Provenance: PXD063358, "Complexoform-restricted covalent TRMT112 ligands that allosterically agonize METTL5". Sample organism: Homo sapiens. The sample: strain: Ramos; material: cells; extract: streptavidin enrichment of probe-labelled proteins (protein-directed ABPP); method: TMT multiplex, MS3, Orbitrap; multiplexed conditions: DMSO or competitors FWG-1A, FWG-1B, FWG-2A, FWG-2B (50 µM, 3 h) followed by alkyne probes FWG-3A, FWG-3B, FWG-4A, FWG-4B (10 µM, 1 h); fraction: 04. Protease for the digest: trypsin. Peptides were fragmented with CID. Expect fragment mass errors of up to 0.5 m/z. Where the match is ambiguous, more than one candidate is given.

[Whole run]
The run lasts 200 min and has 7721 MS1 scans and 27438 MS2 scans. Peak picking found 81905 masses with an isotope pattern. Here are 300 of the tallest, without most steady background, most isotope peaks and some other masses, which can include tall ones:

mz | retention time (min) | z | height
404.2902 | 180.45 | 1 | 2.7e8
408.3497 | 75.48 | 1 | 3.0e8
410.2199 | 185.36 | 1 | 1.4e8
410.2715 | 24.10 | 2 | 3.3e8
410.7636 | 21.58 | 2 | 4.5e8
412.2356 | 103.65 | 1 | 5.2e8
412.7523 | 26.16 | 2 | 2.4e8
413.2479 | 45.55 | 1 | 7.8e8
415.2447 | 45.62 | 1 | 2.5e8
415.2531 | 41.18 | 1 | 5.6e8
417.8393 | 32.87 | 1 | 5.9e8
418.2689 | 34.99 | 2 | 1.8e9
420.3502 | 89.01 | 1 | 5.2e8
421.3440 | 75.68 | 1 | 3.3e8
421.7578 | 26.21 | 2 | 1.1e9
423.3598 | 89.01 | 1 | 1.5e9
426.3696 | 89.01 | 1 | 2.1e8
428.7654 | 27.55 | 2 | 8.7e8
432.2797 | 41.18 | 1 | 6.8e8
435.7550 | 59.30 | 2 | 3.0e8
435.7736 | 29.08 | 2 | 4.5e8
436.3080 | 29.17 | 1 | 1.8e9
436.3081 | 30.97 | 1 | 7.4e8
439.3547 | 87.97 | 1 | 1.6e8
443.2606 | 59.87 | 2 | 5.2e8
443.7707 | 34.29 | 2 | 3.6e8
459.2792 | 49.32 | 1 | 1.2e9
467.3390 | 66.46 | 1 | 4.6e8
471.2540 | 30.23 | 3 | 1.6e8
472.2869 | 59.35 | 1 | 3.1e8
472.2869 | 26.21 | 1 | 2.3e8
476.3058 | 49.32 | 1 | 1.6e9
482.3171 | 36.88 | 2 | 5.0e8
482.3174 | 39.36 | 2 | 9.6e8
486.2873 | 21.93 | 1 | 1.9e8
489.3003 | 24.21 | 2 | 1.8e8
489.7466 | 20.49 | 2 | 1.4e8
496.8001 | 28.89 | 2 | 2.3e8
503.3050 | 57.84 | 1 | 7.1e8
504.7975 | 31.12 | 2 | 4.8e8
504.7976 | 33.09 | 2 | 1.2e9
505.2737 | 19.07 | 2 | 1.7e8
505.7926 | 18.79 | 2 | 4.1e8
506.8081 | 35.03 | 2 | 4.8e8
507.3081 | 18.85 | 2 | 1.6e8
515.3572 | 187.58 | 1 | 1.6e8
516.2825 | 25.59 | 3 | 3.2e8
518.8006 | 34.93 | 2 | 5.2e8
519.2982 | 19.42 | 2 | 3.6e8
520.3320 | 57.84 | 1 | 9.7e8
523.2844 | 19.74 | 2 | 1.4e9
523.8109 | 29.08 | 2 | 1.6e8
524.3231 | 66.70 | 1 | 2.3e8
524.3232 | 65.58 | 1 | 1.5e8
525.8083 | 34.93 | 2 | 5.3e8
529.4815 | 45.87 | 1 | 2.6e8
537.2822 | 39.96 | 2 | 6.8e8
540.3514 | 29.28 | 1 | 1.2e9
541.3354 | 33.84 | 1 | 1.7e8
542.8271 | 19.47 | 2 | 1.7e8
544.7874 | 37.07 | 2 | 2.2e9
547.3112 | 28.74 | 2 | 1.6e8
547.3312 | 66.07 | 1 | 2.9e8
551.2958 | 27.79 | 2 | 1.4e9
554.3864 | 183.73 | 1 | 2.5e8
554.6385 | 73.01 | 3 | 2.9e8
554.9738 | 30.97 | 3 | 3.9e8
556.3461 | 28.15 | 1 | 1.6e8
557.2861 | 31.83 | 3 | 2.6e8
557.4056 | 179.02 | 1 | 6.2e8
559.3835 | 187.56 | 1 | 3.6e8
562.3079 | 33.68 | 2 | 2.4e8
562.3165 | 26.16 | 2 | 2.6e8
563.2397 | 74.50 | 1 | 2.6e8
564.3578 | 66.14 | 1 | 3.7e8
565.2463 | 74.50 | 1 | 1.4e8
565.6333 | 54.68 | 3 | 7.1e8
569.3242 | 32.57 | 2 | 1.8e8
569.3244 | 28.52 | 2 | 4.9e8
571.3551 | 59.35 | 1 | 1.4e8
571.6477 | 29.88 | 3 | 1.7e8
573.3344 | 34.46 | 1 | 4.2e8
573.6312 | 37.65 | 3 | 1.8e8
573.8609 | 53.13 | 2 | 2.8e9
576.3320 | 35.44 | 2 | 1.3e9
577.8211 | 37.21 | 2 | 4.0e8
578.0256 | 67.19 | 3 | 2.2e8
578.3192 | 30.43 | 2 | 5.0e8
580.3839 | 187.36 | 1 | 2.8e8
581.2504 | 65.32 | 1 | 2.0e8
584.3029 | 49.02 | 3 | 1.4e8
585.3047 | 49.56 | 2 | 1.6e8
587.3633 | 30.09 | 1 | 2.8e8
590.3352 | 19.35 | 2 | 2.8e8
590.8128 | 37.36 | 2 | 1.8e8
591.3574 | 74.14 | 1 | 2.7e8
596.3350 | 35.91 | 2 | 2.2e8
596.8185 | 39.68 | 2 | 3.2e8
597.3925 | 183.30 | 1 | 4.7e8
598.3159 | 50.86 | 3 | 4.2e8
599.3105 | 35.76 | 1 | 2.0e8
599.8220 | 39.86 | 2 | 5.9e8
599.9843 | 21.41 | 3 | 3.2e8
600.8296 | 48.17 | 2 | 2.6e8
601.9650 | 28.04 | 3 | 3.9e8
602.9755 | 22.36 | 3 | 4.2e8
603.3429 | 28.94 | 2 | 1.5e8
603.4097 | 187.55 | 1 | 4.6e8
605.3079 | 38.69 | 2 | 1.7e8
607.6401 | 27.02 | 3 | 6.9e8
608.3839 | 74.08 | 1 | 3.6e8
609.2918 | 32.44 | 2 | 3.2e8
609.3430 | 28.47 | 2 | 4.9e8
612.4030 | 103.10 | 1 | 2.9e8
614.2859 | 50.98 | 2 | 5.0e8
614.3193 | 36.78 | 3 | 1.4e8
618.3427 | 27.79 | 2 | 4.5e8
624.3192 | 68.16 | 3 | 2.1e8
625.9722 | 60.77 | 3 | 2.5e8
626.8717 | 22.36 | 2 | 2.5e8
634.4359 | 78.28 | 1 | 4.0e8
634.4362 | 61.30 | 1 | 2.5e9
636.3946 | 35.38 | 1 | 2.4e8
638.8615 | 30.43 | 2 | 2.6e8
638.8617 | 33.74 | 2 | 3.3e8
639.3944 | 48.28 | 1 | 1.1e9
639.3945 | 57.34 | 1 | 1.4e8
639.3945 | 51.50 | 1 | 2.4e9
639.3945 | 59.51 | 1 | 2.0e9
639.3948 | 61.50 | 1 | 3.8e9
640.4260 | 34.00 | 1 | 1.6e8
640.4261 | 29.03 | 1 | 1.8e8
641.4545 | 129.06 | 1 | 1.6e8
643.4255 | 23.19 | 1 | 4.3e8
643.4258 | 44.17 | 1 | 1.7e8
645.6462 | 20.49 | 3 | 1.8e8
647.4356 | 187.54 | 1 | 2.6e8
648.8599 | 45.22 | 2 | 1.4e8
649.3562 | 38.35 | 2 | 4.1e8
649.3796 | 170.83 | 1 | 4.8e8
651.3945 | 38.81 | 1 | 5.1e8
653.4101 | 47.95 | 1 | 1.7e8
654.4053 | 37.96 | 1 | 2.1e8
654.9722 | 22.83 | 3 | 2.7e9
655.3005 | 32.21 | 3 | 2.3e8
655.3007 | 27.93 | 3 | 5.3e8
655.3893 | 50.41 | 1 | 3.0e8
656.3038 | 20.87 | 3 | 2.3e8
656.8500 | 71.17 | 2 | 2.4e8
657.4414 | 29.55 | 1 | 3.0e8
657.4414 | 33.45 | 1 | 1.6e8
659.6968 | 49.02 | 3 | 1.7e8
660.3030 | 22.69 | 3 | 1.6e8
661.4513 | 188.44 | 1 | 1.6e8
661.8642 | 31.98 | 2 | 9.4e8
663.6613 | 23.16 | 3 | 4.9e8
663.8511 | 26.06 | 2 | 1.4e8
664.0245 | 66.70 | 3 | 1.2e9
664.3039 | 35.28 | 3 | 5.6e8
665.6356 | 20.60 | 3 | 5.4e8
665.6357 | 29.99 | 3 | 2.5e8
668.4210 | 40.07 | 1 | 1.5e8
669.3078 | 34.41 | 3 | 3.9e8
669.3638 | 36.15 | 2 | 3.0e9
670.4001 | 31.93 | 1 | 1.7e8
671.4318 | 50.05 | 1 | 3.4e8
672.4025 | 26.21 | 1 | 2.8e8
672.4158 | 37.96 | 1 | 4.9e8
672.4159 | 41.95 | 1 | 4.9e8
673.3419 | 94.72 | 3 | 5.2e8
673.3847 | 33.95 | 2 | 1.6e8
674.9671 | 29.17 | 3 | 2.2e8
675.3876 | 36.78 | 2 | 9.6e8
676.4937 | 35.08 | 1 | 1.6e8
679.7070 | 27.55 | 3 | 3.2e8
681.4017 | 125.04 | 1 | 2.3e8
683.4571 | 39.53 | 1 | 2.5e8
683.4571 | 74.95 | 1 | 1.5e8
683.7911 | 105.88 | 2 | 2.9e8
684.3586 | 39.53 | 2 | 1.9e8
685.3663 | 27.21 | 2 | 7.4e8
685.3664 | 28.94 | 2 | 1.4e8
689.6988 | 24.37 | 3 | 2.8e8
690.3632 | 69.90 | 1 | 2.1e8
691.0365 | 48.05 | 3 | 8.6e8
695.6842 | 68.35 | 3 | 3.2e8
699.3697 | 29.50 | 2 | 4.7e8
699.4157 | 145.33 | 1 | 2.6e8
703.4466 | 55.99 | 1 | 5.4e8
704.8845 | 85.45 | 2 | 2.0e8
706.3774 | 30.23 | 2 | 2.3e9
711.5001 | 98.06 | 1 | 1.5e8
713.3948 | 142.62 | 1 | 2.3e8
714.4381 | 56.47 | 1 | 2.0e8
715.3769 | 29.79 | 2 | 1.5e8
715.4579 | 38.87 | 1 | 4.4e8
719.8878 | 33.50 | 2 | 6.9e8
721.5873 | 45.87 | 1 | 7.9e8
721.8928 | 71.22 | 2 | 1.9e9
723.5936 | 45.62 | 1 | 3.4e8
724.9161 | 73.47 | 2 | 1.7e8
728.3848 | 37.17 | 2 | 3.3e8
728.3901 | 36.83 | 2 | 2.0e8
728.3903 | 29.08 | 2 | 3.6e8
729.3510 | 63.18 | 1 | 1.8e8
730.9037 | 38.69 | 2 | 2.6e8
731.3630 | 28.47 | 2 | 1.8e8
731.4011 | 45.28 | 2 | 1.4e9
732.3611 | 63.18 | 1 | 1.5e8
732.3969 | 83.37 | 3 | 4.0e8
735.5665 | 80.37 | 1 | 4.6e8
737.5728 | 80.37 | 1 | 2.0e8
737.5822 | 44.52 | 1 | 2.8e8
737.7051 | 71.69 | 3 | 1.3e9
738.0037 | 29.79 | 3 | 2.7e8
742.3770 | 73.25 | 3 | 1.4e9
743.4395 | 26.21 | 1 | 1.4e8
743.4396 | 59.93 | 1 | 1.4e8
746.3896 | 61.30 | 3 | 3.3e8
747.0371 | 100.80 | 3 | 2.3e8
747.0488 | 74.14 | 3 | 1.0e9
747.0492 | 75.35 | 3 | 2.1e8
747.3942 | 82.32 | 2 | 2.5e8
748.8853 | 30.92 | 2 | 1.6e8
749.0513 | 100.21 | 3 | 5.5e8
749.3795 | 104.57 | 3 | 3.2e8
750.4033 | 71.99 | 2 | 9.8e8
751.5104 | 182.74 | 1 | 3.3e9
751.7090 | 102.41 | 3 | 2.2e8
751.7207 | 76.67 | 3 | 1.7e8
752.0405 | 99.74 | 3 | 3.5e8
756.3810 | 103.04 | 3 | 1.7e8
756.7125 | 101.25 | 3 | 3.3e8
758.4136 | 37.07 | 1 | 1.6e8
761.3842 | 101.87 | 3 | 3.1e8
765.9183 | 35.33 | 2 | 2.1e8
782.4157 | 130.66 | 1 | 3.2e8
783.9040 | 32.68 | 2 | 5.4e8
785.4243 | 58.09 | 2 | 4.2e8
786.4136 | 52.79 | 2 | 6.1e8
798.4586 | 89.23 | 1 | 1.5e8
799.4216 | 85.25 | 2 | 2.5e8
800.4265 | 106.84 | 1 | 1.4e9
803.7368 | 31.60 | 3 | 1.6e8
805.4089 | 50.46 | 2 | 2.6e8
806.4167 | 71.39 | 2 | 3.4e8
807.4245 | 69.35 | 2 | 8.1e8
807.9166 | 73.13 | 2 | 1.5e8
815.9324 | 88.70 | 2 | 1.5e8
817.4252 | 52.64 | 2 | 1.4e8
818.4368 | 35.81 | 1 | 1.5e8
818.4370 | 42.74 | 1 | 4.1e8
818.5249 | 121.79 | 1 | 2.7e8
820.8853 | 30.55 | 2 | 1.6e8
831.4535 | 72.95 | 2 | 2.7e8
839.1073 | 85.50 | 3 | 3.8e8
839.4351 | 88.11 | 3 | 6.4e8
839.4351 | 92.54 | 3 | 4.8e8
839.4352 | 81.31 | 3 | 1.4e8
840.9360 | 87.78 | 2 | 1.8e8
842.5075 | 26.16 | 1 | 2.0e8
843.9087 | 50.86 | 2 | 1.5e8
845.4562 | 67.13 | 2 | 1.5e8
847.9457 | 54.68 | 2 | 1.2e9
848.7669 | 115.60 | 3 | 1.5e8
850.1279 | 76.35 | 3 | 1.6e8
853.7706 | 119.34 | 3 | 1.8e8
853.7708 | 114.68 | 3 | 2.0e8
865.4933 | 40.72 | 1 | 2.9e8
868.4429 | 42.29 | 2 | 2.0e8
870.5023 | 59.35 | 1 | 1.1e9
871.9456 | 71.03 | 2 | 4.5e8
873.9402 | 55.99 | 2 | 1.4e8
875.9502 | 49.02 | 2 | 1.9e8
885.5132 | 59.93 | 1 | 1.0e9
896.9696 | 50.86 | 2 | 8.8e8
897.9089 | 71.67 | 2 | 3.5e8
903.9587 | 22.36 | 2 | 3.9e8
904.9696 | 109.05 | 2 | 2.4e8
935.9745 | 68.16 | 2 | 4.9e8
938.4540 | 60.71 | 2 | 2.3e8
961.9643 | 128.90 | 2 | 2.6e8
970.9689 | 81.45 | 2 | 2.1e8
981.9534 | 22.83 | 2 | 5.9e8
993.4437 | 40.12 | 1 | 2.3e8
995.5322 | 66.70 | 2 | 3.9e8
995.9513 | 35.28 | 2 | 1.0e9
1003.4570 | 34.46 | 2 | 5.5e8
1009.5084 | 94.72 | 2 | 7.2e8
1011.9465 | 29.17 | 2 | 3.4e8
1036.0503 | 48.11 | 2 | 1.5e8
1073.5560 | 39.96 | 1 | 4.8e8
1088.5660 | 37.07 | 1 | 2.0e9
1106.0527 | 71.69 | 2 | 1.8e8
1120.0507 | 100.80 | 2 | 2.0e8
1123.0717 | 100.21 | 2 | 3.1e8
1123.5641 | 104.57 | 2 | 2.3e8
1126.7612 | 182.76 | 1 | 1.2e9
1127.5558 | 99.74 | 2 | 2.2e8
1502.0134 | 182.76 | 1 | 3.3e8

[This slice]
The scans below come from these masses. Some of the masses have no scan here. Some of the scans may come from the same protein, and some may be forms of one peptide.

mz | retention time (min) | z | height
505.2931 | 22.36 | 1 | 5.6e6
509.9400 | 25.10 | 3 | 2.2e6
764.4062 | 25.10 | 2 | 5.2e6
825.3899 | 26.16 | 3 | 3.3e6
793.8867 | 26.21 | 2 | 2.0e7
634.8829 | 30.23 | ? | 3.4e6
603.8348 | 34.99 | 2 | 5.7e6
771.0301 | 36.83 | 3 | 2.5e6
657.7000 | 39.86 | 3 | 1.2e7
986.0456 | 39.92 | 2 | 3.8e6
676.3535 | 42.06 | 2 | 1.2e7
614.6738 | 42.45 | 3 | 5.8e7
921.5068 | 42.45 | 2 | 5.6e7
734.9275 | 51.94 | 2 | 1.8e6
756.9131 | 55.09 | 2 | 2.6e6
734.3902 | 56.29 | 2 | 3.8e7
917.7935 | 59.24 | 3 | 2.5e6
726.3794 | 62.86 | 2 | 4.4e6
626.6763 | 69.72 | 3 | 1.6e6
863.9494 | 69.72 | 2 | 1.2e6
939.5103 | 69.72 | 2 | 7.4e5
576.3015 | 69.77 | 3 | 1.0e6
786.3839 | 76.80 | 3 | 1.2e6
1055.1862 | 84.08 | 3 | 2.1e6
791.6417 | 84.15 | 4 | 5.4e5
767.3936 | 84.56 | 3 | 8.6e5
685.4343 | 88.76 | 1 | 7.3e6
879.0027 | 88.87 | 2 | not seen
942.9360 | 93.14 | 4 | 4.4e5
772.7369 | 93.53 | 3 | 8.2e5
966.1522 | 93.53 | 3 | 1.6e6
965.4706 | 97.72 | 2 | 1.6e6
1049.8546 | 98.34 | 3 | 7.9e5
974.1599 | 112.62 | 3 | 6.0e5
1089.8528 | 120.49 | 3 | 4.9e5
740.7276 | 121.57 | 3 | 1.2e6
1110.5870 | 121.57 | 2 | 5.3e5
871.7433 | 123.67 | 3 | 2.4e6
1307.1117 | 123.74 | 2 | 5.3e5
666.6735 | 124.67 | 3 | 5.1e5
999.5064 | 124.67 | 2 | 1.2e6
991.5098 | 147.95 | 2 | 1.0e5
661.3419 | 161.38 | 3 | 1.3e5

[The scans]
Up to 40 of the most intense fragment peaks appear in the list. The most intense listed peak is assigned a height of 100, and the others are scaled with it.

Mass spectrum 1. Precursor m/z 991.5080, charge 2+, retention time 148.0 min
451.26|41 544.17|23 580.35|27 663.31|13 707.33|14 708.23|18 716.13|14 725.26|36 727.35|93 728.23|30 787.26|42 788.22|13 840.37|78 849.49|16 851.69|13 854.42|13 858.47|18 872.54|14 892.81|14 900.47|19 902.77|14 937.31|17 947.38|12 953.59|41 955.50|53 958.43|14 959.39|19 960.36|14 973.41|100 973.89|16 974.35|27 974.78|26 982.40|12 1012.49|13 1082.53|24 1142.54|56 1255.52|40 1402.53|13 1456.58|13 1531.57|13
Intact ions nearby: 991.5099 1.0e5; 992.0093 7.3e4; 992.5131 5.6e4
Rank 1: [Acetyl]-MEQLNELELLM[Oxidation]EK[TMTpro], probability 0.99
Ion assignments:
451.26,y1
544.17,b4
580.35,y2
663.31,y8^2
727.35,y3
728.23,y3+i
787.26,b6
788.22,b6+i
840.37,y4
900.47,b7
953.59,y5
982.40,p-18^2
1082.53,y6
1142.54,b9
1255.52,b10
1402.53,b11
1531.57,b12

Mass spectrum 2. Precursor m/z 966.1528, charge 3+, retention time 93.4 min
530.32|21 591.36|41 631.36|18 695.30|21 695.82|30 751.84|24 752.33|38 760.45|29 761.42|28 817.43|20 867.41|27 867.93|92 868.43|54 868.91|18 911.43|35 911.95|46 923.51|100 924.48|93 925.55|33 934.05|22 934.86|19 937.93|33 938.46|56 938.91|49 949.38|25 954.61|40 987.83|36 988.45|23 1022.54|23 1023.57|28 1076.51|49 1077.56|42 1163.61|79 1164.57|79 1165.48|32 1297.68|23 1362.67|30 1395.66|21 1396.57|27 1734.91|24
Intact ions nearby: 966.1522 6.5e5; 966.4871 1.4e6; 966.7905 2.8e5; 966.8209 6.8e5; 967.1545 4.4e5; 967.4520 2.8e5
Rank 1: [TMTpro]-QASPETSASPDGSQNLVYETELLR, probability 0.90
Ion assignments:
530.32,y4
591.36,b3
631.36,y5
751.84,b13-18^2 or b13-17^2
760.45,y6
817.43,b5
867.93,y15^2
911.43,y16^2
923.51,y7
938.46,b16^2
987.83,b17^2
988.45,b7-17
1022.54,y8
1076.51,b8
1077.56,b8+i
1163.61,b9

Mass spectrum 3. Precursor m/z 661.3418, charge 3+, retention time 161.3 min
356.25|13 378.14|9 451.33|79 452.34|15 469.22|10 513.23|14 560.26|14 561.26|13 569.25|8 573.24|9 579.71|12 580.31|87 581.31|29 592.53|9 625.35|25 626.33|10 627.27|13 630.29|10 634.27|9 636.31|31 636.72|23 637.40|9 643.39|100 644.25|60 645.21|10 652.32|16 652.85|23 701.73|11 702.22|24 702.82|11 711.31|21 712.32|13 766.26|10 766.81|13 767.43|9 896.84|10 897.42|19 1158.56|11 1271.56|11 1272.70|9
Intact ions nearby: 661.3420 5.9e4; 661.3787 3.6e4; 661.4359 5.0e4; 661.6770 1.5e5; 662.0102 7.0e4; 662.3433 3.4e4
Rank 1: [Acetyl]-M[Oxidation]EQLNELELLMEK[TMTpro], probability 0.99
Ion assignments:
356.25,y3^2
451.33,y1
452.34,y1+i
469.22,y5^2
560.26,b4
579.71,b9^2
580.31,y2
581.31,y2+i
627.27,b10-18^2
636.31,b10^2
701.73,b11^2
702.82,y9-18^2
711.31,y3
766.81,b12^2
897.42,y12^2
1158.56,b9
1271.56,b10
1272.70,b10+i

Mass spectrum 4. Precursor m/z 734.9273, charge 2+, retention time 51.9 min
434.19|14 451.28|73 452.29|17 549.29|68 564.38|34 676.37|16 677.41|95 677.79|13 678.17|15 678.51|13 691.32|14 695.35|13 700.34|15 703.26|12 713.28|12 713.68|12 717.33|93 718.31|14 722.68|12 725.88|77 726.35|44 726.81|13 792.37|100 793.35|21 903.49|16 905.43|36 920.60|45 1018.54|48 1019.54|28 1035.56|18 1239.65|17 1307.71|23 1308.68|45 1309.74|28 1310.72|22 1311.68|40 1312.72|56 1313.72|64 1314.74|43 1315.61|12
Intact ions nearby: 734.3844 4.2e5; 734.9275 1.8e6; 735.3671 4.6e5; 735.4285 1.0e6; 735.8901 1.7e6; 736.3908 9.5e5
Rank 1: [TMTpro]-EDQDLLK[TMTpro], probability 0.99
Ion assignments:
434.19,b1
451.28,y1
452.29,y1+i
549.29,b2
564.38,y2
677.41,y3 or b3
725.88,p-18^2
792.37,b4 or y4
903.49,y5-17
905.43,b5
920.60,y5
1018.54,b6
1019.54,b6+i
1035.56,y6

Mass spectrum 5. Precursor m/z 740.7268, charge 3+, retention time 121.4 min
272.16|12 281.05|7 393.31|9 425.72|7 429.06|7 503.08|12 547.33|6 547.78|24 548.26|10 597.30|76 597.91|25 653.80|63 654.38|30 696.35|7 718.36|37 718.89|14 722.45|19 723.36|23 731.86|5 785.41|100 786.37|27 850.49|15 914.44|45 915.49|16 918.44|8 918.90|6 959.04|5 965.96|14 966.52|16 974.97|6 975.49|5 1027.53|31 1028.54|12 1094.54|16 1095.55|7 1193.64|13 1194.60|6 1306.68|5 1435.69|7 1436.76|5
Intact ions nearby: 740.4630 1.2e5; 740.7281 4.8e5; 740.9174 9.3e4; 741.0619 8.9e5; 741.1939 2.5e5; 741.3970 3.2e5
Rank 1: [TMTpro]-IEFGVDEVIEPSDTLPR, probability 0.99
Ion assignments:
272.16,y2
393.31,y7^2
425.72,b5^2
547.33,b2
547.78,b7^2
597.30,b8^2
653.80,b9^2
718.36,b10^2
723.36,a4
785.41,y7
786.37,y7+i
850.49,b5
914.44,y8
915.49,y8+i
918.44,b14^2
965.96,b15-18^2
974.97,b15^2
1027.53,y9
1028.54,y9+i
1094.54,b7
1095.55,b7+i
1193.64,b8
1194.60,b8+i
1306.68,b9
1435.69,b10
1436.76,b10+i

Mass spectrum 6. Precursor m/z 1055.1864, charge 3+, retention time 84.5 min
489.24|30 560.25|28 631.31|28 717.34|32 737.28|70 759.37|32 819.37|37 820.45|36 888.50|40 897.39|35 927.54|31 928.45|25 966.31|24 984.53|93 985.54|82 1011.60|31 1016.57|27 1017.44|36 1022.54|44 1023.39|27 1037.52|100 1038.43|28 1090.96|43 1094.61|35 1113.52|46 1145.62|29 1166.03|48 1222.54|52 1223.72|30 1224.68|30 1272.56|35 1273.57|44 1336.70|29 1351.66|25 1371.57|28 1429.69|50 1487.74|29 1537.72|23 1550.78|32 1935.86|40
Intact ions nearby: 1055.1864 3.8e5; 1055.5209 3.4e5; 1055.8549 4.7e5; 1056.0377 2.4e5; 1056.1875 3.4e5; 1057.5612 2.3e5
Rank 1: [TMTpro]-SIQM[Oxidation]NQAENSLQEEQEGPLDLTVNR, probability 0.90
Ion assignments:
489.24,y4
717.34,y6
888.50,b13-18^2
897.39,b13^2
927.54,y8
984.53,y9
1022.54,b6
1023.39,b6+i
1090.96,b16^2
1113.52,y10
1222.54,b8
1223.72,b8+i
1272.56,b20-18^2
1336.70,b9

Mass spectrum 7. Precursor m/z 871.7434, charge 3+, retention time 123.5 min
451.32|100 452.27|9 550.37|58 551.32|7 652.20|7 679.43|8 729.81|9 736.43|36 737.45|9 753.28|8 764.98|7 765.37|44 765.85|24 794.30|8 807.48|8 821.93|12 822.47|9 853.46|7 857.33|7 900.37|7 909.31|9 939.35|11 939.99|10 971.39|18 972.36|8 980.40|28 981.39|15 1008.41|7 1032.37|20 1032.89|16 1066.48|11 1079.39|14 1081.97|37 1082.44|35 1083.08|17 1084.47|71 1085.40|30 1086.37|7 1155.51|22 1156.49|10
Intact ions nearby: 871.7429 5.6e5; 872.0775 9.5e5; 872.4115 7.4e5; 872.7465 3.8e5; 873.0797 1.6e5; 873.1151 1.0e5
Rank 1: DFPEYTFAIADEEDYAGEVK[TMTpro], probability 0.99
Ion assignments:
451.32,y1
452.27,y1+i
550.37,y2
551.32,y2+i
652.20,b5
679.43,y3
729.81,y10^2
736.43,y4
737.45,y4+i
753.28,b6
764.98,b13^2
765.37,y11^2
807.48,y5
821.93,y12^2
857.33,y13^2
900.37,b7
939.35,b16^2
971.39,b8
972.36,b8+i
1032.37,b18^2
1066.48,b9-18
1081.97,b19^2
1084.47,b9
1085.40,b9+i
1155.51,b10
1156.49,b10+i

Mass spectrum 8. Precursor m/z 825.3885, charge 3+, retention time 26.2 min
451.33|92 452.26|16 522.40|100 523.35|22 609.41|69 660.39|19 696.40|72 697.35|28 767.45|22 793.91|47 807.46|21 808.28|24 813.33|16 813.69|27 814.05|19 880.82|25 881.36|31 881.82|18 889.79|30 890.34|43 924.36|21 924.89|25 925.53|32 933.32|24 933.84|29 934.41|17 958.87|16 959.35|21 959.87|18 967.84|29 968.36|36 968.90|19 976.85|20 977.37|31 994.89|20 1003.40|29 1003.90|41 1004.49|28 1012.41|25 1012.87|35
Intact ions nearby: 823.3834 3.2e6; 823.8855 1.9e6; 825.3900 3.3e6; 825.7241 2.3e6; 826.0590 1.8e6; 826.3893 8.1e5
Rank 1: TEGTAHSSNTSDVDFTGASSAK[TMTpro], probability 0.90
Ion assignments:
451.33,y1
452.26,y1+i
522.40,y2
523.35,y2+i
609.41,y3
696.40,y4
697.35,y4+i
767.45,y5
807.46,y6-17
890.34,b18^2
924.36,b19-18^2
925.53,y7
933.32,b19^2
977.37,b20^2
1003.40,b21-18^2
1012.87,b21^2

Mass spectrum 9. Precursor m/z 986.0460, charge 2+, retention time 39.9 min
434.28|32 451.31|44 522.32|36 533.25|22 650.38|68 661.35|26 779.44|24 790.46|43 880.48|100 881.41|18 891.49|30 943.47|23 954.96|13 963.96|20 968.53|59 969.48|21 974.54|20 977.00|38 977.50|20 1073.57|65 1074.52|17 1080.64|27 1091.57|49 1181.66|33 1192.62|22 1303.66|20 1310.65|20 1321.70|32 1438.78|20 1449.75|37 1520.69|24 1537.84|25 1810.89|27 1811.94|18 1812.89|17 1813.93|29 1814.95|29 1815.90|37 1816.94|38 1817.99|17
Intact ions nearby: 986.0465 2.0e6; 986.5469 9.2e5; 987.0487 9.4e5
Rank 1: [TMTpro]-EVQETTVTEGAAK[TMTpro], probability 0.99
Ion assignments:
434.28,b1
451.31,y1
522.32,y2
533.25,b2
650.38,y4
661.35,b3
779.44,y5
790.46,b4
880.48,y6
881.41,y6+i
891.49,b5
974.54,b6-18
977.00,p-18^2
1073.57,b7-18
1080.64,y8
1091.57,b7
1181.66,y9
1192.62,b8
1303.66,b9-18
1310.65,y10
1321.70,b9
1438.78,y11
1449.75,b11
1520.69,b12
1537.84,y12

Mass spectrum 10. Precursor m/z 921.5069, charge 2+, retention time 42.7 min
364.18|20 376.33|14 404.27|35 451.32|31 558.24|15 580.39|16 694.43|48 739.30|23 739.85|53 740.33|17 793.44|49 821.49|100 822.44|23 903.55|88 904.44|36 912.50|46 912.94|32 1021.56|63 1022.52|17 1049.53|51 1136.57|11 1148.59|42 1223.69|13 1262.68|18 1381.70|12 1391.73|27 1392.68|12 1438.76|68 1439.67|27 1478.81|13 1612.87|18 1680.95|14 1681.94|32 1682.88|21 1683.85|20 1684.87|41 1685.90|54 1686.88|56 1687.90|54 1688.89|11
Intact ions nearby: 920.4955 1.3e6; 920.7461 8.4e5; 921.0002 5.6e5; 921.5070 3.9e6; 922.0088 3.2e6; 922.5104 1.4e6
Rank 1: [TMTpro]-VGGTSDVEVNEK[TMTpro], probability 0.99
Ion assignments:
376.33,a1
404.27,b1
451.32,y1
580.39,y2
694.43,y3
793.44,y4
821.49,b6
822.44,b6+i
912.50,p-18^2
1021.56,y6
1022.52,y6+i
1049.53,b8
1136.57,y7
1148.59,b9
1223.69,y8
1262.68,b10
1381.70,y10
1391.73,b11
1392.68,b11+i
1438.76,y11
1439.67,y11+i

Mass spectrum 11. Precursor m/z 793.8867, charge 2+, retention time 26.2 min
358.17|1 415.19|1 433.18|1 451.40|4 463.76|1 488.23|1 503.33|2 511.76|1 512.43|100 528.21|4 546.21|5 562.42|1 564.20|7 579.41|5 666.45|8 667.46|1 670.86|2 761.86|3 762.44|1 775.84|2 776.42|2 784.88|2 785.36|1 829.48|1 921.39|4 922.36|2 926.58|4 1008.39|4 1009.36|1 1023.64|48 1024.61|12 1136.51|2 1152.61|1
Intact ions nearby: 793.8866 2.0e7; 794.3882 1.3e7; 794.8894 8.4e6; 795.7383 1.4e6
Rank 1: MDSTEPPYSQK[TMTpro], probability 0.99
Ion assignments:
451.40,y1
512.43,y6^2
546.21,b5-18
564.20,b5
579.41,y2
666.45,y3
667.46,y3+i
670.86,y9^2
784.88,p-18^2
829.48,y4
921.39,b8
922.36,b8+i
926.58,y5
1008.39,b9
1009.36,b9+i
1023.64,y6
1024.61,y6+i
1136.51,b10

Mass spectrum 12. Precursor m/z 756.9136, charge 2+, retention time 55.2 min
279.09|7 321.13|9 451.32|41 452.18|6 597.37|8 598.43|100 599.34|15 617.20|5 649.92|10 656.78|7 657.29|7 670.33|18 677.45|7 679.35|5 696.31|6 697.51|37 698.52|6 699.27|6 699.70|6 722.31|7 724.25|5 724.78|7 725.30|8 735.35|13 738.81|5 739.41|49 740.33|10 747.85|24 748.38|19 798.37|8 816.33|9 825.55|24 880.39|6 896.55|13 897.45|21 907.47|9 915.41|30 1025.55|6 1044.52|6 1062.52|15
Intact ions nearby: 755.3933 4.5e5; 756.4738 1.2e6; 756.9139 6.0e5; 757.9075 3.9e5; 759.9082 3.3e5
Rank 1: SLEGTEAQVFK[TMTpro], probability 0.99
Ion assignments:
451.32,y1
452.18,y1+i
598.43,y2
599.34,y2+i
617.20,b6
656.78,y9^2
670.33,b7-18
679.35,y3-18
697.51,y3
698.52,y3+i
747.85,p-18^2
798.37,b8-18
816.33,b8
825.55,y4
896.55,y5
897.45,b9-18
915.41,b9
1025.55,y6
1044.52,b10-18
1062.52,b10

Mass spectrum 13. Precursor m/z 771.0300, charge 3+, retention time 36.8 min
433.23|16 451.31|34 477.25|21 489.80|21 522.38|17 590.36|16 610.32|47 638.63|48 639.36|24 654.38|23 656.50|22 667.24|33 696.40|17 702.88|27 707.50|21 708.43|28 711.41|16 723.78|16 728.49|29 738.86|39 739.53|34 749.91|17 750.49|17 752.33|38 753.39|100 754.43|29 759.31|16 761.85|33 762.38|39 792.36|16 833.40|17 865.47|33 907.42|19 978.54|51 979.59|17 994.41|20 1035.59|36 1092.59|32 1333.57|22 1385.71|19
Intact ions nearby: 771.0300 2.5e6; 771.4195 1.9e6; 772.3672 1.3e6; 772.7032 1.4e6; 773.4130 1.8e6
Rank 1: [TMTpro]-GADGM[Oxidation]ILGGPQSDSDTDAQR, probability 0.99
Ion assignments:
433.23,b2
489.80,b7^2
590.36,y5
610.32,y11^2
638.63,y12^2
667.24,y13^2
702.88,b12^2
723.78,y14^2
752.33,b5
792.36,y7
865.47,b6
907.42,y8
978.54,b7
979.59,b7+i
994.41,y9
1035.59,b8
1092.59,b9
1333.57,y13

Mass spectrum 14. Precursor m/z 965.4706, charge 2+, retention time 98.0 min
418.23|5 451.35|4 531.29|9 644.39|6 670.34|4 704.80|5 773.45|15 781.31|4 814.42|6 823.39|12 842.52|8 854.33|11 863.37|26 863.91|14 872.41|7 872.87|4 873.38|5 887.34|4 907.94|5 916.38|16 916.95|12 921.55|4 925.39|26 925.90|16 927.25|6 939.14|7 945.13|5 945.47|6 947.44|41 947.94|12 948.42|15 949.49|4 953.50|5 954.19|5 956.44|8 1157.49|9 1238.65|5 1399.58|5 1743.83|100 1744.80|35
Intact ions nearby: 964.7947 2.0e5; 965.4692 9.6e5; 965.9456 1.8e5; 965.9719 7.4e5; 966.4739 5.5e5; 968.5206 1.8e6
Rank 1: [TMTpro]-LIIES[Phospho]PSNTSSTEPA, probability 0.80; [TMTpro]-LIIESPS[Phospho]NTSSTEPA, probability 0.15
The site of the modification is ambiguous.
Ion assignments, assuming the first:
418.23,b1
531.29,b2
644.39,b3
773.45,b4
842.52,b5-98
916.38,p-98^2
956.44,p-18^2
1157.49,y11
1238.65,b8
1399.58,y13
1743.83,b13
1744.80,b13+i

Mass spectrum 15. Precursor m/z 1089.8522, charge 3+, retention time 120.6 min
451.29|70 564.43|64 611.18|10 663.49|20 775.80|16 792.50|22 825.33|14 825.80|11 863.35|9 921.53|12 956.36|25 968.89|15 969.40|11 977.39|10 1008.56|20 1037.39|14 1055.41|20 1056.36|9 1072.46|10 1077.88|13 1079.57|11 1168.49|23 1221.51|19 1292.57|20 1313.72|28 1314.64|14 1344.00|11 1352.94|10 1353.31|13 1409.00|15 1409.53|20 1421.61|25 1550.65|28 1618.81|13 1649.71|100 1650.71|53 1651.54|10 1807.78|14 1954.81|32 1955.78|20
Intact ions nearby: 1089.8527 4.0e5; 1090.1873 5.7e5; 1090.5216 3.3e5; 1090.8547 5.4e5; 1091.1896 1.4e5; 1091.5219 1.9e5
Rank 1: [TMTpro]-NWDQEDEAEEVGTFSM[Oxidation]ASEEVLK[TMTpro], probability 0.99
Ion assignments:
451.29,y1
564.43,y2
663.49,y3
775.80,b10^2
792.50,y4
825.33,b11^2
921.53,y5
968.89,b14-18^2
977.39,b5
1008.56,y6
1079.57,y7
1221.51,b7
1292.57,b8
1313.72,y9
1314.64,y9+i
1352.94,b21^2
1409.53,b22^2
1421.61,b9
1550.65,b10
1618.81,y12
1649.71,b11
1650.71,b11+i
1807.78,b13
1954.81,b14
1955.78,b14+i

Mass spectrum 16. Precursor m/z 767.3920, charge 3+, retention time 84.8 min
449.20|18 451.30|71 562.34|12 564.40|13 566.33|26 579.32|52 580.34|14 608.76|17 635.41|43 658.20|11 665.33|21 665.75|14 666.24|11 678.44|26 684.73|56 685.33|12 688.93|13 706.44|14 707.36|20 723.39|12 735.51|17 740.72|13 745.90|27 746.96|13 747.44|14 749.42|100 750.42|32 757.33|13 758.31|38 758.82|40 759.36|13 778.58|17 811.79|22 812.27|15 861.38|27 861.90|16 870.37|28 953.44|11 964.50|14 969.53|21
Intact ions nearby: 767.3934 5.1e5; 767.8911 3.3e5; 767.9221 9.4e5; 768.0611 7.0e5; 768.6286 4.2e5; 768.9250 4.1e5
Rank 1: YAAIDPSM[Oxidation]VSAEELEVQK[TMTpro], probability 0.60; another sequence or form, probability 0.40
Ion assignments:
451.30,y1
579.32,y2
580.34,y2+i
678.44,y3
747.44,b14^2
811.79,b15^2
861.38,b16^2
964.50,b9

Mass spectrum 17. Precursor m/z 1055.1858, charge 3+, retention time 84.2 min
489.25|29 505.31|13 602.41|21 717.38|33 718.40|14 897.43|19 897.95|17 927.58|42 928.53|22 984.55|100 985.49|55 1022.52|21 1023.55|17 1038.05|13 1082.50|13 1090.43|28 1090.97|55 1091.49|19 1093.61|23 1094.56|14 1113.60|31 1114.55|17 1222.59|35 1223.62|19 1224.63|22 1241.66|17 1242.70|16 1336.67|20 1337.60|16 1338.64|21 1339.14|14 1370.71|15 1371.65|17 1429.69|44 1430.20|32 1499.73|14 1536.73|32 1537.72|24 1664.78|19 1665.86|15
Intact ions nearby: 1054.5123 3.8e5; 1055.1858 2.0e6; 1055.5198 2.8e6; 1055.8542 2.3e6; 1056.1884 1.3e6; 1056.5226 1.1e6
Same precursor as scan 6 and at about the same time. Shared peaks include that scan's b9, b13^2, b16^2, y4, y6, y8, y9 and y10.
Rank 1: [TMTpro]-SIQM[Oxidation]NQAENSLQEEQEGPLDLTVNR, probability 0.99
Ion assignments:
489.25,y4
505.31,b2
602.41,y5
717.38,y6
718.40,y6+i
897.43,b13^2
927.58,y8
928.53,y8+i
984.55,y9
985.49,y9+i
1022.52,b6
1023.55,b6+i
1090.97,b16^2
1093.61,b7
1094.56,b7+i
1113.60,y10
1114.55,y10+i
1222.59,b8
1241.66,y11
1242.70,y11+i
1336.67,b9
1337.60,b9+i
1370.71,y12
1499.73,y13
1536.73,b11
1537.72,b11+i
1664.78,b12
1665.86,b12+i

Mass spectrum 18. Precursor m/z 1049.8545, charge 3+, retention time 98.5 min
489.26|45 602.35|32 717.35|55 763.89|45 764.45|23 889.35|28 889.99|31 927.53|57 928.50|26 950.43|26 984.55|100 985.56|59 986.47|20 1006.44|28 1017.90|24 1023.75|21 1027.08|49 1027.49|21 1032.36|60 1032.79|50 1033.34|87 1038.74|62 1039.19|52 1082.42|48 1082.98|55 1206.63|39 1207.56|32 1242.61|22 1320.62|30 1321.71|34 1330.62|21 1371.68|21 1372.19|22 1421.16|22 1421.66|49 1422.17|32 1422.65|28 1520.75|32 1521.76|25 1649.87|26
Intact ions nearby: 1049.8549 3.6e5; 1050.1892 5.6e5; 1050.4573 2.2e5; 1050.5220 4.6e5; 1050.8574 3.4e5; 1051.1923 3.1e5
Compared with scan 17, this peptide measures about 15.99 Da lighter. The peaks in common include scan 17's y4, y5, y6, y8 and y9. Moved by the same mass, divided by the ion's charge: scan 17's b6 to 1006.44, b8 to 1206.63, b9 to 1320.62, b11 to 1520.75, b13^2 to 889.35.
Rank 1: [TMTpro]-SIQMNQAENSLQEEQEGPLDLTVNR, probability 0.90
Ion assignments:
489.26,y4
602.35,y5
717.35,y6
764.45,b4
889.35,b13^2
927.53,y8
928.50,y8+i
984.55,y9
985.56,y9+i
1006.44,b6
1017.90,b15^2
1027.49,y18-17^2 or y18-18^2
1082.98,b16^2
1206.63,b8
1207.56,b8+i
1320.62,b9
1330.62,b21^2
1371.68,b22-18^2
1421.16,b23-18^2
1520.75,b11
1521.76,b11+i

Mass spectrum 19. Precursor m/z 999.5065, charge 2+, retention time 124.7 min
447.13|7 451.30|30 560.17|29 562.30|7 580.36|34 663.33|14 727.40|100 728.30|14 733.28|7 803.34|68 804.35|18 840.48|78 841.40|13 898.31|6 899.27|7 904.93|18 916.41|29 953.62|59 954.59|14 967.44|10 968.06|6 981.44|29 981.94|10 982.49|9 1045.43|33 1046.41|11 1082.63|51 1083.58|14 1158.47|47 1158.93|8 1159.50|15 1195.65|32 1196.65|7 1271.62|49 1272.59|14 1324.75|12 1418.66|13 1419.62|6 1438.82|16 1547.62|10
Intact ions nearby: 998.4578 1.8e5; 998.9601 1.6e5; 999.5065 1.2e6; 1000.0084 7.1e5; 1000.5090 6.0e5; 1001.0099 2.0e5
Against scan 3, this peptide measures about 15.99 Da heavier. Shared peaks include scan 3's b4, b9, b10, y1 and y2. Shifted by that mass, divided by the ion's charge: scan 3's y3 to 727.40, y12^2 to 904.93.
Rank 1: [Acetyl]-M[Oxidation]EQLNELELLM[Oxidation]EK[TMTpro], probability 0.99
Ion assignments:
447.13,b3
451.30,y1
560.17,b4
562.30,y2-18
580.36,y2
663.33,y8^2
727.40,y3
728.30,y3+i
803.34,b6
804.35,b6+i
840.48,y4
841.40,y4+i
898.31,b7-18
899.27,b7-17
904.93,y12^2
916.41,b7
953.62,y5
954.59,y5+i
1045.43,b8
1046.41,b8+i
1082.63,y6
1083.58,y6+i
1158.47,b9
1195.65,y7
1196.65,y7+i
1271.62,b10
1272.59,b10+i
1324.75,y8
1418.66,b11
1419.62,b11+i
1438.82,y9
1547.62,b12

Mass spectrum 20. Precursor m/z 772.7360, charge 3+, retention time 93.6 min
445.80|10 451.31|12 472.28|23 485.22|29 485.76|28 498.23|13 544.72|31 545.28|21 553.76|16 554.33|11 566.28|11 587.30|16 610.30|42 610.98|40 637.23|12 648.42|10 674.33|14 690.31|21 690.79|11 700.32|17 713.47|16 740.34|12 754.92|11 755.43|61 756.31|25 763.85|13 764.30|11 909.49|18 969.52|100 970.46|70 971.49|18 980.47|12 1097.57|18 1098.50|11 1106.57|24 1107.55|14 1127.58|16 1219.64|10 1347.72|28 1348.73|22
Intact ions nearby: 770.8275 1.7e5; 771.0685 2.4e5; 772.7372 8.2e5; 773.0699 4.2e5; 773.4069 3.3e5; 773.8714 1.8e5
Rank 1: [TMTpro]-LTEGQGSEIQPGDLDPLSR, probability 0.90
Ion assignments:
445.80,b6^2
472.28,y4
485.22,y9^2
587.30,y5
610.30,b9^2
648.42,b3
674.33,b10^2
700.32,y6
969.52,y9
970.46,y9+i
1097.57,y10
1098.50,y10+i
1106.57,b8
1107.55,b8+i
1219.64,b9
1347.72,b10
1348.73,b10+i

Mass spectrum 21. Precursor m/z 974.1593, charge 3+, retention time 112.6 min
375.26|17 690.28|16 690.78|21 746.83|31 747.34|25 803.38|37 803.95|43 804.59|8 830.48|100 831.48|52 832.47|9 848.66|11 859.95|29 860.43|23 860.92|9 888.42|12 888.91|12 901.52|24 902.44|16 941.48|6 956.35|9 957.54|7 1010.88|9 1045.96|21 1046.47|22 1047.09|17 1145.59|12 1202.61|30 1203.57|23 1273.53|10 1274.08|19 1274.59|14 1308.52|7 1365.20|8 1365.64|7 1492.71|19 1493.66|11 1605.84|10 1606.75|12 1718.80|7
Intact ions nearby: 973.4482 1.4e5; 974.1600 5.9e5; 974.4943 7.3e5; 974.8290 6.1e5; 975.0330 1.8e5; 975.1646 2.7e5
Rank 1: [TMTpro]-AEADTDSDAQALLLGDEAPSSAISLR, probability 0.90
Ion assignments:
375.26,y3
690.28,b11^2
746.83,b12^2
803.38,b13^2
830.48,y8
831.48,y8+i
859.95,b14^2
888.91,b15^2
901.52,y9
902.44,y9+i
1010.88,b17^2
1046.47,b18^2
1145.59,y11
1202.61,y12
1203.57,y12+i
1274.08,b23^2
1308.52,b10
1365.64,b25-17^2
1492.71,b12
1493.66,b12+i
1605.84,b13
1606.75,b13+i
1718.80,b14

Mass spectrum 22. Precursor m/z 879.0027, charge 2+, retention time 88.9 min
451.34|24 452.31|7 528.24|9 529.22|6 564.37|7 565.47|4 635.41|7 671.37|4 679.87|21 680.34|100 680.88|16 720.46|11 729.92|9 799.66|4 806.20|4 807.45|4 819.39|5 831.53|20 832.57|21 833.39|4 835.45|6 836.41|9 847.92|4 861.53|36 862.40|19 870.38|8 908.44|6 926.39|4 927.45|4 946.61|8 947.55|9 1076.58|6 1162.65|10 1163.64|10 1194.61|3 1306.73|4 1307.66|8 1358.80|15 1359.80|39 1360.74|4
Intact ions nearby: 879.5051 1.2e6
Rank 1: EGLVPVSEDPVAIK[TMTpro], probability 0.99
Ion assignments:
451.34,y1
452.31,y1+i
564.37,y2
635.41,y3
680.34,y10^2
720.46,y11-18^2
729.92,y11^2
831.53,y5
908.44,b9-18
926.39,b9
946.61,y6
1162.65,y8
1306.73,b13
1358.80,y10

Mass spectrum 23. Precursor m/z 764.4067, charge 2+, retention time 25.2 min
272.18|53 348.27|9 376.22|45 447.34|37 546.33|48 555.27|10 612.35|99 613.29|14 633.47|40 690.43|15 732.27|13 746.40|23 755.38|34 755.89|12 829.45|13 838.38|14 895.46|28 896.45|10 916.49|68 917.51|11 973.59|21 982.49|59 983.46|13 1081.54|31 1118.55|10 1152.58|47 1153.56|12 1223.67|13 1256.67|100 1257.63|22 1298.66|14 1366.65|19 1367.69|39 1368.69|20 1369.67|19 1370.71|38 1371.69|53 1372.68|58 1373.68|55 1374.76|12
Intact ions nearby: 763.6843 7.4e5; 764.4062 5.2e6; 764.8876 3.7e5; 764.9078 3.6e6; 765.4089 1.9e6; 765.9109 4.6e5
Rank 1: [TMTpro]-AAVSGPEGPGEPR, probability 0.99
Ion assignments:
272.18,y2
348.27,a1
376.22,b1
447.34,b2
546.33,b3
555.27,y5
612.35,y6
613.29,y6+i
633.47,b4
690.43,b5
755.38,p-18^2
838.38,y8
895.46,y9
896.45,y9+i
916.49,b7
917.51,b7+i
973.59,b8
982.49,y10
983.46,y10+i
1081.54,y11
1152.58,y12
1153.56,y12+i
1256.67,b11
1257.63,b11+i

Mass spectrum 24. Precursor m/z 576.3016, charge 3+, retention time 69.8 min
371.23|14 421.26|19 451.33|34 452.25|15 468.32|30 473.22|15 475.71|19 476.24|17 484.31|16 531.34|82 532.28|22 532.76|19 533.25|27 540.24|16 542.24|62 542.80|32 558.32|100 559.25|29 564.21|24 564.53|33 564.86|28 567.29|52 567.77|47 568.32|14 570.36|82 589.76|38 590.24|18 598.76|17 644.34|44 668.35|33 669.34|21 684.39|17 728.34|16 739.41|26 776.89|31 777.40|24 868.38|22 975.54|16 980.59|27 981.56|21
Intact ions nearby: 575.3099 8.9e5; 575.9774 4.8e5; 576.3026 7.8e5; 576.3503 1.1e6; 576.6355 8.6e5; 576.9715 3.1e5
Rank 1: [TMTpro]-YAEAENTIDQLR, probability 0.99
Ion assignments:
421.26,y7-18^2
468.32,b1
531.34,y4
532.28,y4+i
533.25,b7-18^2
542.24,b7^2
570.36,p-18^3
589.76,b8-18^2
598.76,b8^2
644.34,y5
668.35,b3
739.41,b4
776.89,b11^2
868.38,b5

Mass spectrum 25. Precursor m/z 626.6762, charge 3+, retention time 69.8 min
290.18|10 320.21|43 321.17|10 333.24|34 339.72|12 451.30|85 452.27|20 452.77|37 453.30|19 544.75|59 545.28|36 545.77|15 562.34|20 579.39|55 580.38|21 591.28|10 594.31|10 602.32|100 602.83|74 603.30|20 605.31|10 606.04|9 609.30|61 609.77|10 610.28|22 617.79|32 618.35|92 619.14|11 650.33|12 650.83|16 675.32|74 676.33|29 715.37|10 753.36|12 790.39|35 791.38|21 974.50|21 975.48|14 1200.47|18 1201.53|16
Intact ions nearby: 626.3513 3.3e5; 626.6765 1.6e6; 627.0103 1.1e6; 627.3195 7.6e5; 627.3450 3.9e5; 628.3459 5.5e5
Rank 1: VAVEYLDPSPEVQK[TMTpro], probability 0.99
Ion assignments:
290.18,y2^2
339.72,y3^2
451.30,y1
452.27,y1+i
452.77,y5^2
544.75,y7^2
562.34,b5 or y2-17
579.39,y2
580.38,y2+i
602.32,y8^2
675.32,b6
676.33,b6+i
790.39,b7
791.38,b7+i
974.50,b9
975.48,b9+i
1200.47,b11
1201.53,b11+i

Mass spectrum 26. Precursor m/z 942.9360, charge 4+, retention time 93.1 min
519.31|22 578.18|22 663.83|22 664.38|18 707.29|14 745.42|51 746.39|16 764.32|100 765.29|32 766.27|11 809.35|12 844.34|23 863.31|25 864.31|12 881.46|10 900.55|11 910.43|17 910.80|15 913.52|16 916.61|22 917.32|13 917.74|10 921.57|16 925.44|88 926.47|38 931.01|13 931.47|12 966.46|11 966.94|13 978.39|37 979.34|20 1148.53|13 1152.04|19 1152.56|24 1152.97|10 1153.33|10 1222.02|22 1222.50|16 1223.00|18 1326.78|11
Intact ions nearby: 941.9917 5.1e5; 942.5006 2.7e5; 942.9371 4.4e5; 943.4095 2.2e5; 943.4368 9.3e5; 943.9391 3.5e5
Rank 1: [TMTpro]-TLPEPVGTQVSM[Oxidation]EEIQNESAC[Carbamidomethyl]GLDVGEC[Carbamidomethyl]ENR, probability 0.90
Ion assignments:
519.31,b2
578.18,y4
707.29,y5
745.42,b4
746.39,b4+i
764.32,y6
765.29,y6+i
863.31,y7
864.31,y7+i
913.52,a6
966.46,b15^2
978.39,y8
979.34,y8+i
1148.53,y10
1152.56,b18^2
1222.02,y21^2
1326.78,b10

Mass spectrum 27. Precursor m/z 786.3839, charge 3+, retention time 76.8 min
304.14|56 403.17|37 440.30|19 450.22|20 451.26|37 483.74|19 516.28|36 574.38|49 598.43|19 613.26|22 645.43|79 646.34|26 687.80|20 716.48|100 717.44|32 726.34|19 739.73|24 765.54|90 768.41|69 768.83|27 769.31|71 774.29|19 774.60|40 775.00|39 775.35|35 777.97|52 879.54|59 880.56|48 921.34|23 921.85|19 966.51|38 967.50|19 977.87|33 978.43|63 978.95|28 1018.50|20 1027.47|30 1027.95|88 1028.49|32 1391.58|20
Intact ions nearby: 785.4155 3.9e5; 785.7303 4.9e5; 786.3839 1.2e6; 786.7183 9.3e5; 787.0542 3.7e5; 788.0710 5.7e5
Rank 1: [TMTpro]-GLVAAYSGDSDNEEELVER, probability 0.99
Ion assignments:
304.14,y2
403.17,y3
440.30,b6^2
483.74,b7^2
516.28,y4
574.38,b3
613.26,b10^2
645.43,b4 or y5
716.48,b5
717.44,b5+i
739.73,y13^2
774.60,y6
879.54,b6
921.34,b15^2
966.51,b7
967.50,b7+i
978.43,b16^2
1018.50,b17-18^2
1027.95,b17^2
1391.58,y12

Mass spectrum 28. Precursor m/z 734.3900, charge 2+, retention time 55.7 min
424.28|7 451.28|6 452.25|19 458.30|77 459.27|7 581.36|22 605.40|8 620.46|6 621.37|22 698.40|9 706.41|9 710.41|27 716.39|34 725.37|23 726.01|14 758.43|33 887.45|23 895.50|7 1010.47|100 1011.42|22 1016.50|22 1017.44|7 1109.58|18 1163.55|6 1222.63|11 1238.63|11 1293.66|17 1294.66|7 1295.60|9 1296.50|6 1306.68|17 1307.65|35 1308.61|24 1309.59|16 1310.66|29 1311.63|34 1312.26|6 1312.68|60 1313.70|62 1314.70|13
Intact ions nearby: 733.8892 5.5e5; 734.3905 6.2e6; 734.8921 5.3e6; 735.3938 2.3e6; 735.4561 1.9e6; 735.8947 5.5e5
Rank 1: [TMTpro]-FEEGQDVLAR, probability 0.99
Ion assignments:
424.28,a1
452.25,b1
458.30,y4
459.27,y4+i
581.36,b2
710.41,b3
725.37,p-18^2
758.43,y7
887.45,y8
895.50,b5
1010.47,b6
1011.42,b6+i
1016.50,y9
1017.44,y9+i
1109.58,b7
1222.63,b8
1293.66,b9
1294.66,b9+i

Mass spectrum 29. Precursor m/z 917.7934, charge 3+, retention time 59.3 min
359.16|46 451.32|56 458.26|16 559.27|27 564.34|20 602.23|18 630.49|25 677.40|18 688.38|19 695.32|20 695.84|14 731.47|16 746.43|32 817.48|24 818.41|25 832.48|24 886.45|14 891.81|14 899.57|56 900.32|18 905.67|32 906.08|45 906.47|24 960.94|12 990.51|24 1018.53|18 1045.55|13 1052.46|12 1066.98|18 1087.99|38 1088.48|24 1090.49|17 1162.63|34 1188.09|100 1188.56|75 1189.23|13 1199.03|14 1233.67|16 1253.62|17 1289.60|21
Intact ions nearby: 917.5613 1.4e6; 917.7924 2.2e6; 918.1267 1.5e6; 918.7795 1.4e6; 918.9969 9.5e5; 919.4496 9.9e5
Rank 1: [TMTpro]-VQDVANNTNEEAGDGTTTATVLAR, probability 0.99
Ion assignments:
359.16,y3
458.26,y4
559.27,y5
630.49,y6
695.32,b10^2
731.47,y7
746.43,b4 or y15^2
817.48,b5
832.48,y8
960.94,b16^2
990.51,y10
1045.55,b7
1087.99,b19-18^2
1162.63,y12
1188.09,b21-18^2
1233.67,y13
1253.62,b22^2
1289.60,b23^2

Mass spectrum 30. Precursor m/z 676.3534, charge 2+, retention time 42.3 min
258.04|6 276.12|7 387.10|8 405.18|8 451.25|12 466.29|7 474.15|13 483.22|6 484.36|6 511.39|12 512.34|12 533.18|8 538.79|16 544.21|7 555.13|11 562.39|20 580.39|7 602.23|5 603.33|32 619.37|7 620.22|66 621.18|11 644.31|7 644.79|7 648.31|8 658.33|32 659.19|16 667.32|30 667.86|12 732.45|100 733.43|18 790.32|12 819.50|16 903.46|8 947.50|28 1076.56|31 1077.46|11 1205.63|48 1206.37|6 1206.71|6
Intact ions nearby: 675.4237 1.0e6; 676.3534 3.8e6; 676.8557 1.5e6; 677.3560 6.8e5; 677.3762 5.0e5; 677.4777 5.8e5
Rank 1: [TMTpro]-GSLGISQEEQ, probability 0.99
Ion assignments:
258.04,y2-18
276.12,y2
387.10,y3-18
405.18,y3
533.18,y4
544.21,b3-18
562.39,b3
602.23,y5-18
619.37,b4
620.22,y5
621.18,y5+i
667.32,p-18^2
732.45,b5
790.32,y7
819.50,b6
903.46,y8
947.50,b7
1076.56,b8
1077.46,b8+i
1205.63,b9

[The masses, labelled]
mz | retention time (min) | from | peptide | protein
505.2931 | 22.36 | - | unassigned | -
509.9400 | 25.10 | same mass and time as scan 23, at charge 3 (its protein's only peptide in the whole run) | [TMTpro]-AAVSGPEGPGEPR | ZNF775 (rests on one peptide)
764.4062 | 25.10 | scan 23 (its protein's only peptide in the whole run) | [TMTpro]-AAVSGPEGPGEPR | ZNF775 (rests on one peptide)
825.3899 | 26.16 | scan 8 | TEGTAHSSNTSDVDFTGASSAK[TMTpro] | MTF2
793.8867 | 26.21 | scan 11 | MDSTEPPYSQK[TMTpro] | EEF1A1 (or a close relative)
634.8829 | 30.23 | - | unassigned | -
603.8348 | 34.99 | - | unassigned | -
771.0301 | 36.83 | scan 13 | [TMTpro]-GADGM[Oxidation]ILGGPQSDSDTDAQR | AFG2A
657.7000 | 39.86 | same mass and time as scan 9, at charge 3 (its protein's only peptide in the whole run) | [TMTpro]-EVQETTVTEGAAK[TMTpro] | TRMT1 (rests on one peptide)
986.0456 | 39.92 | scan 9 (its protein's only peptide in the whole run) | [TMTpro]-EVQETTVTEGAAK[TMTpro] | TRMT1 (rests on one peptide)
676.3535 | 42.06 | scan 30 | [TMTpro]-GSLGISQEEQ | SPG21
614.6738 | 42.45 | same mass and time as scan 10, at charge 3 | [TMTpro]-VGGTSDVEVNEK[TMTpro] | HSPD1
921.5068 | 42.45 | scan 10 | [TMTpro]-VGGTSDVEVNEK[TMTpro] | HSPD1
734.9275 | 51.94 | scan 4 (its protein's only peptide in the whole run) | [TMTpro]-EDQDLLK[TMTpro] | KLRK1 (rests on one peptide)
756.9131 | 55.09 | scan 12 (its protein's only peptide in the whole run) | SLEGTEAQVFK[TMTpro] | FLII (rests on one peptide)
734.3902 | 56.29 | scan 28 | [TMTpro]-FEEGQDVLAR | MTF2
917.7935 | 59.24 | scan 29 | [TMTpro]-VQDVANNTNEEAGDGTTTATVLAR | HSPD1
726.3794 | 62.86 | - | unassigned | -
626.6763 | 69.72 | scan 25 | VAVEYLDPSPEVQK[TMTpro] | BUB3
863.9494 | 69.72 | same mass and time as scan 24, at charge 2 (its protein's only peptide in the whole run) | [TMTpro]-YAEAENTIDQLR | AKNA (rests on one peptide)
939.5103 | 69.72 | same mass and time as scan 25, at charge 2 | VAVEYLDPSPEVQK[TMTpro] | BUB3
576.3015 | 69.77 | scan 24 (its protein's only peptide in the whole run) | [TMTpro]-YAEAENTIDQLR | AKNA (rests on one peptide)
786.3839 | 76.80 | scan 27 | [TMTpro]-GLVAAYSGDSDNEEELVER | RBM5
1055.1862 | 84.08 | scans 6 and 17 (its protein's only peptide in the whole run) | [TMTpro]-SIQM[Oxidation]NQAENSLQEEQEGPLDLTVNR | LCORL (rests on one peptide)
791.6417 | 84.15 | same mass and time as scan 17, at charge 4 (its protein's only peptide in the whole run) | [TMTpro]-SIQM[Oxidation]NQAENSLQEEQEGPLDLTVNR | LCORL (rests on one peptide)
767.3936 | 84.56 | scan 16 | YAAIDPSM[Oxidation]VSAEELEVQK[TMTpro] (uncertain) | SPG21, if the peptide is right
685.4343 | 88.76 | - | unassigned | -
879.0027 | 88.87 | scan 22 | EGLVPVSEDPVAIK[TMTpro] | USP10
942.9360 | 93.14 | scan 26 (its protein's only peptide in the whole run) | [TMTpro]-TLPEPVGTQVSM[Oxidation]EEIQNESAC[Carbamidomethyl]GLDVGEC[Carbamidomethyl]ENR | CIZ1 (rests on one peptide)
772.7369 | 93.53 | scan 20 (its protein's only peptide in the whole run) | [TMTpro]-LTEGQGSEIQPGDLDPLSR | MGA (rests on one peptide)
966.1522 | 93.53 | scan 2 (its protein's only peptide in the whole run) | [TMTpro]-QASPETSASPDGSQNLVYETELLR | GOLGB1 (rests on one peptide)
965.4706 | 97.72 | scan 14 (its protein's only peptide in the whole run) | [TMTpro]-LIIES[Phospho]PSNTSSTEPA (site uncertain) | COIL (rests on one peptide)
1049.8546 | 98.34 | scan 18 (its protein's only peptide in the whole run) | [TMTpro]-SIQMNQAENSLQEEQEGPLDLTVNR | LCORL (rests on one peptide)
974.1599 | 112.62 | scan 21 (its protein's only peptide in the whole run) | [TMTpro]-AEADTDSDAQALLLGDEAPSSAISLR | RNPEPL1 (rests on one peptide)
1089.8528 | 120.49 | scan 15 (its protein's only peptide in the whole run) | [TMTpro]-NWDQEDEAEEVGTFSM[Oxidation]ASEEVLK[TMTpro] | NUP50 (rests on one peptide)
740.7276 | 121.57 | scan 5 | [TMTpro]-IEFGVDEVIEPSDTLPR | USP10
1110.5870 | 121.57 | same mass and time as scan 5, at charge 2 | [TMTpro]-IEFGVDEVIEPSDTLPR | USP10
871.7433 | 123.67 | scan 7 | DFPEYTFAIADEEDYAGEVK[TMTpro] | PDIA4
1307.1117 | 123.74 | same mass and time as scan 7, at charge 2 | DFPEYTFAIADEEDYAGEVK[TMTpro] | PDIA4
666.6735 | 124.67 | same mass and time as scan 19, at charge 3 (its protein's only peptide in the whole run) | [Acetyl]-M[Oxidation]EQLNELELLM[Oxidation]EK[TMTpro] | DNA2 (rests on one peptide)
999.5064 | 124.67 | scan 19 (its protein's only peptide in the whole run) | [Acetyl]-M[Oxidation]EQLNELELLM[Oxidation]EK[TMTpro] | DNA2 (rests on one peptide)
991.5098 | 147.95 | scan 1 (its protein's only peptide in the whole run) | [Acetyl]-MEQLNELELLM[Oxidation]EK[TMTpro] | DNA2 (rests on one peptide)
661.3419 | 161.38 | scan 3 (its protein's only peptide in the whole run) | [Acetyl]-M[Oxidation]EQLNELELLMEK[TMTpro] | DNA2 (rests on one peptide)

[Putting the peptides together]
- Scans 5 and 22: 2 peptides of Ubiquitin carboxyl-terminal hydrolase 10 (USP10, Q14694). These scans cover residues 57-73 and 382-395 of its 798 residues.
- Scans 8 and 28: 2 peptides of Metal-response element-binding transcription factor 2 (MTF2, Q9Y483). These scans cover residues 46-55 and 442-463 of its 593 residues.
- Scans 10 and 29: 2 peptides of 60 kDa heat shock protein, mitochondrial (HSPD1, P10809). These scans cover residues 98-121 and 406-417 of its 573 residues.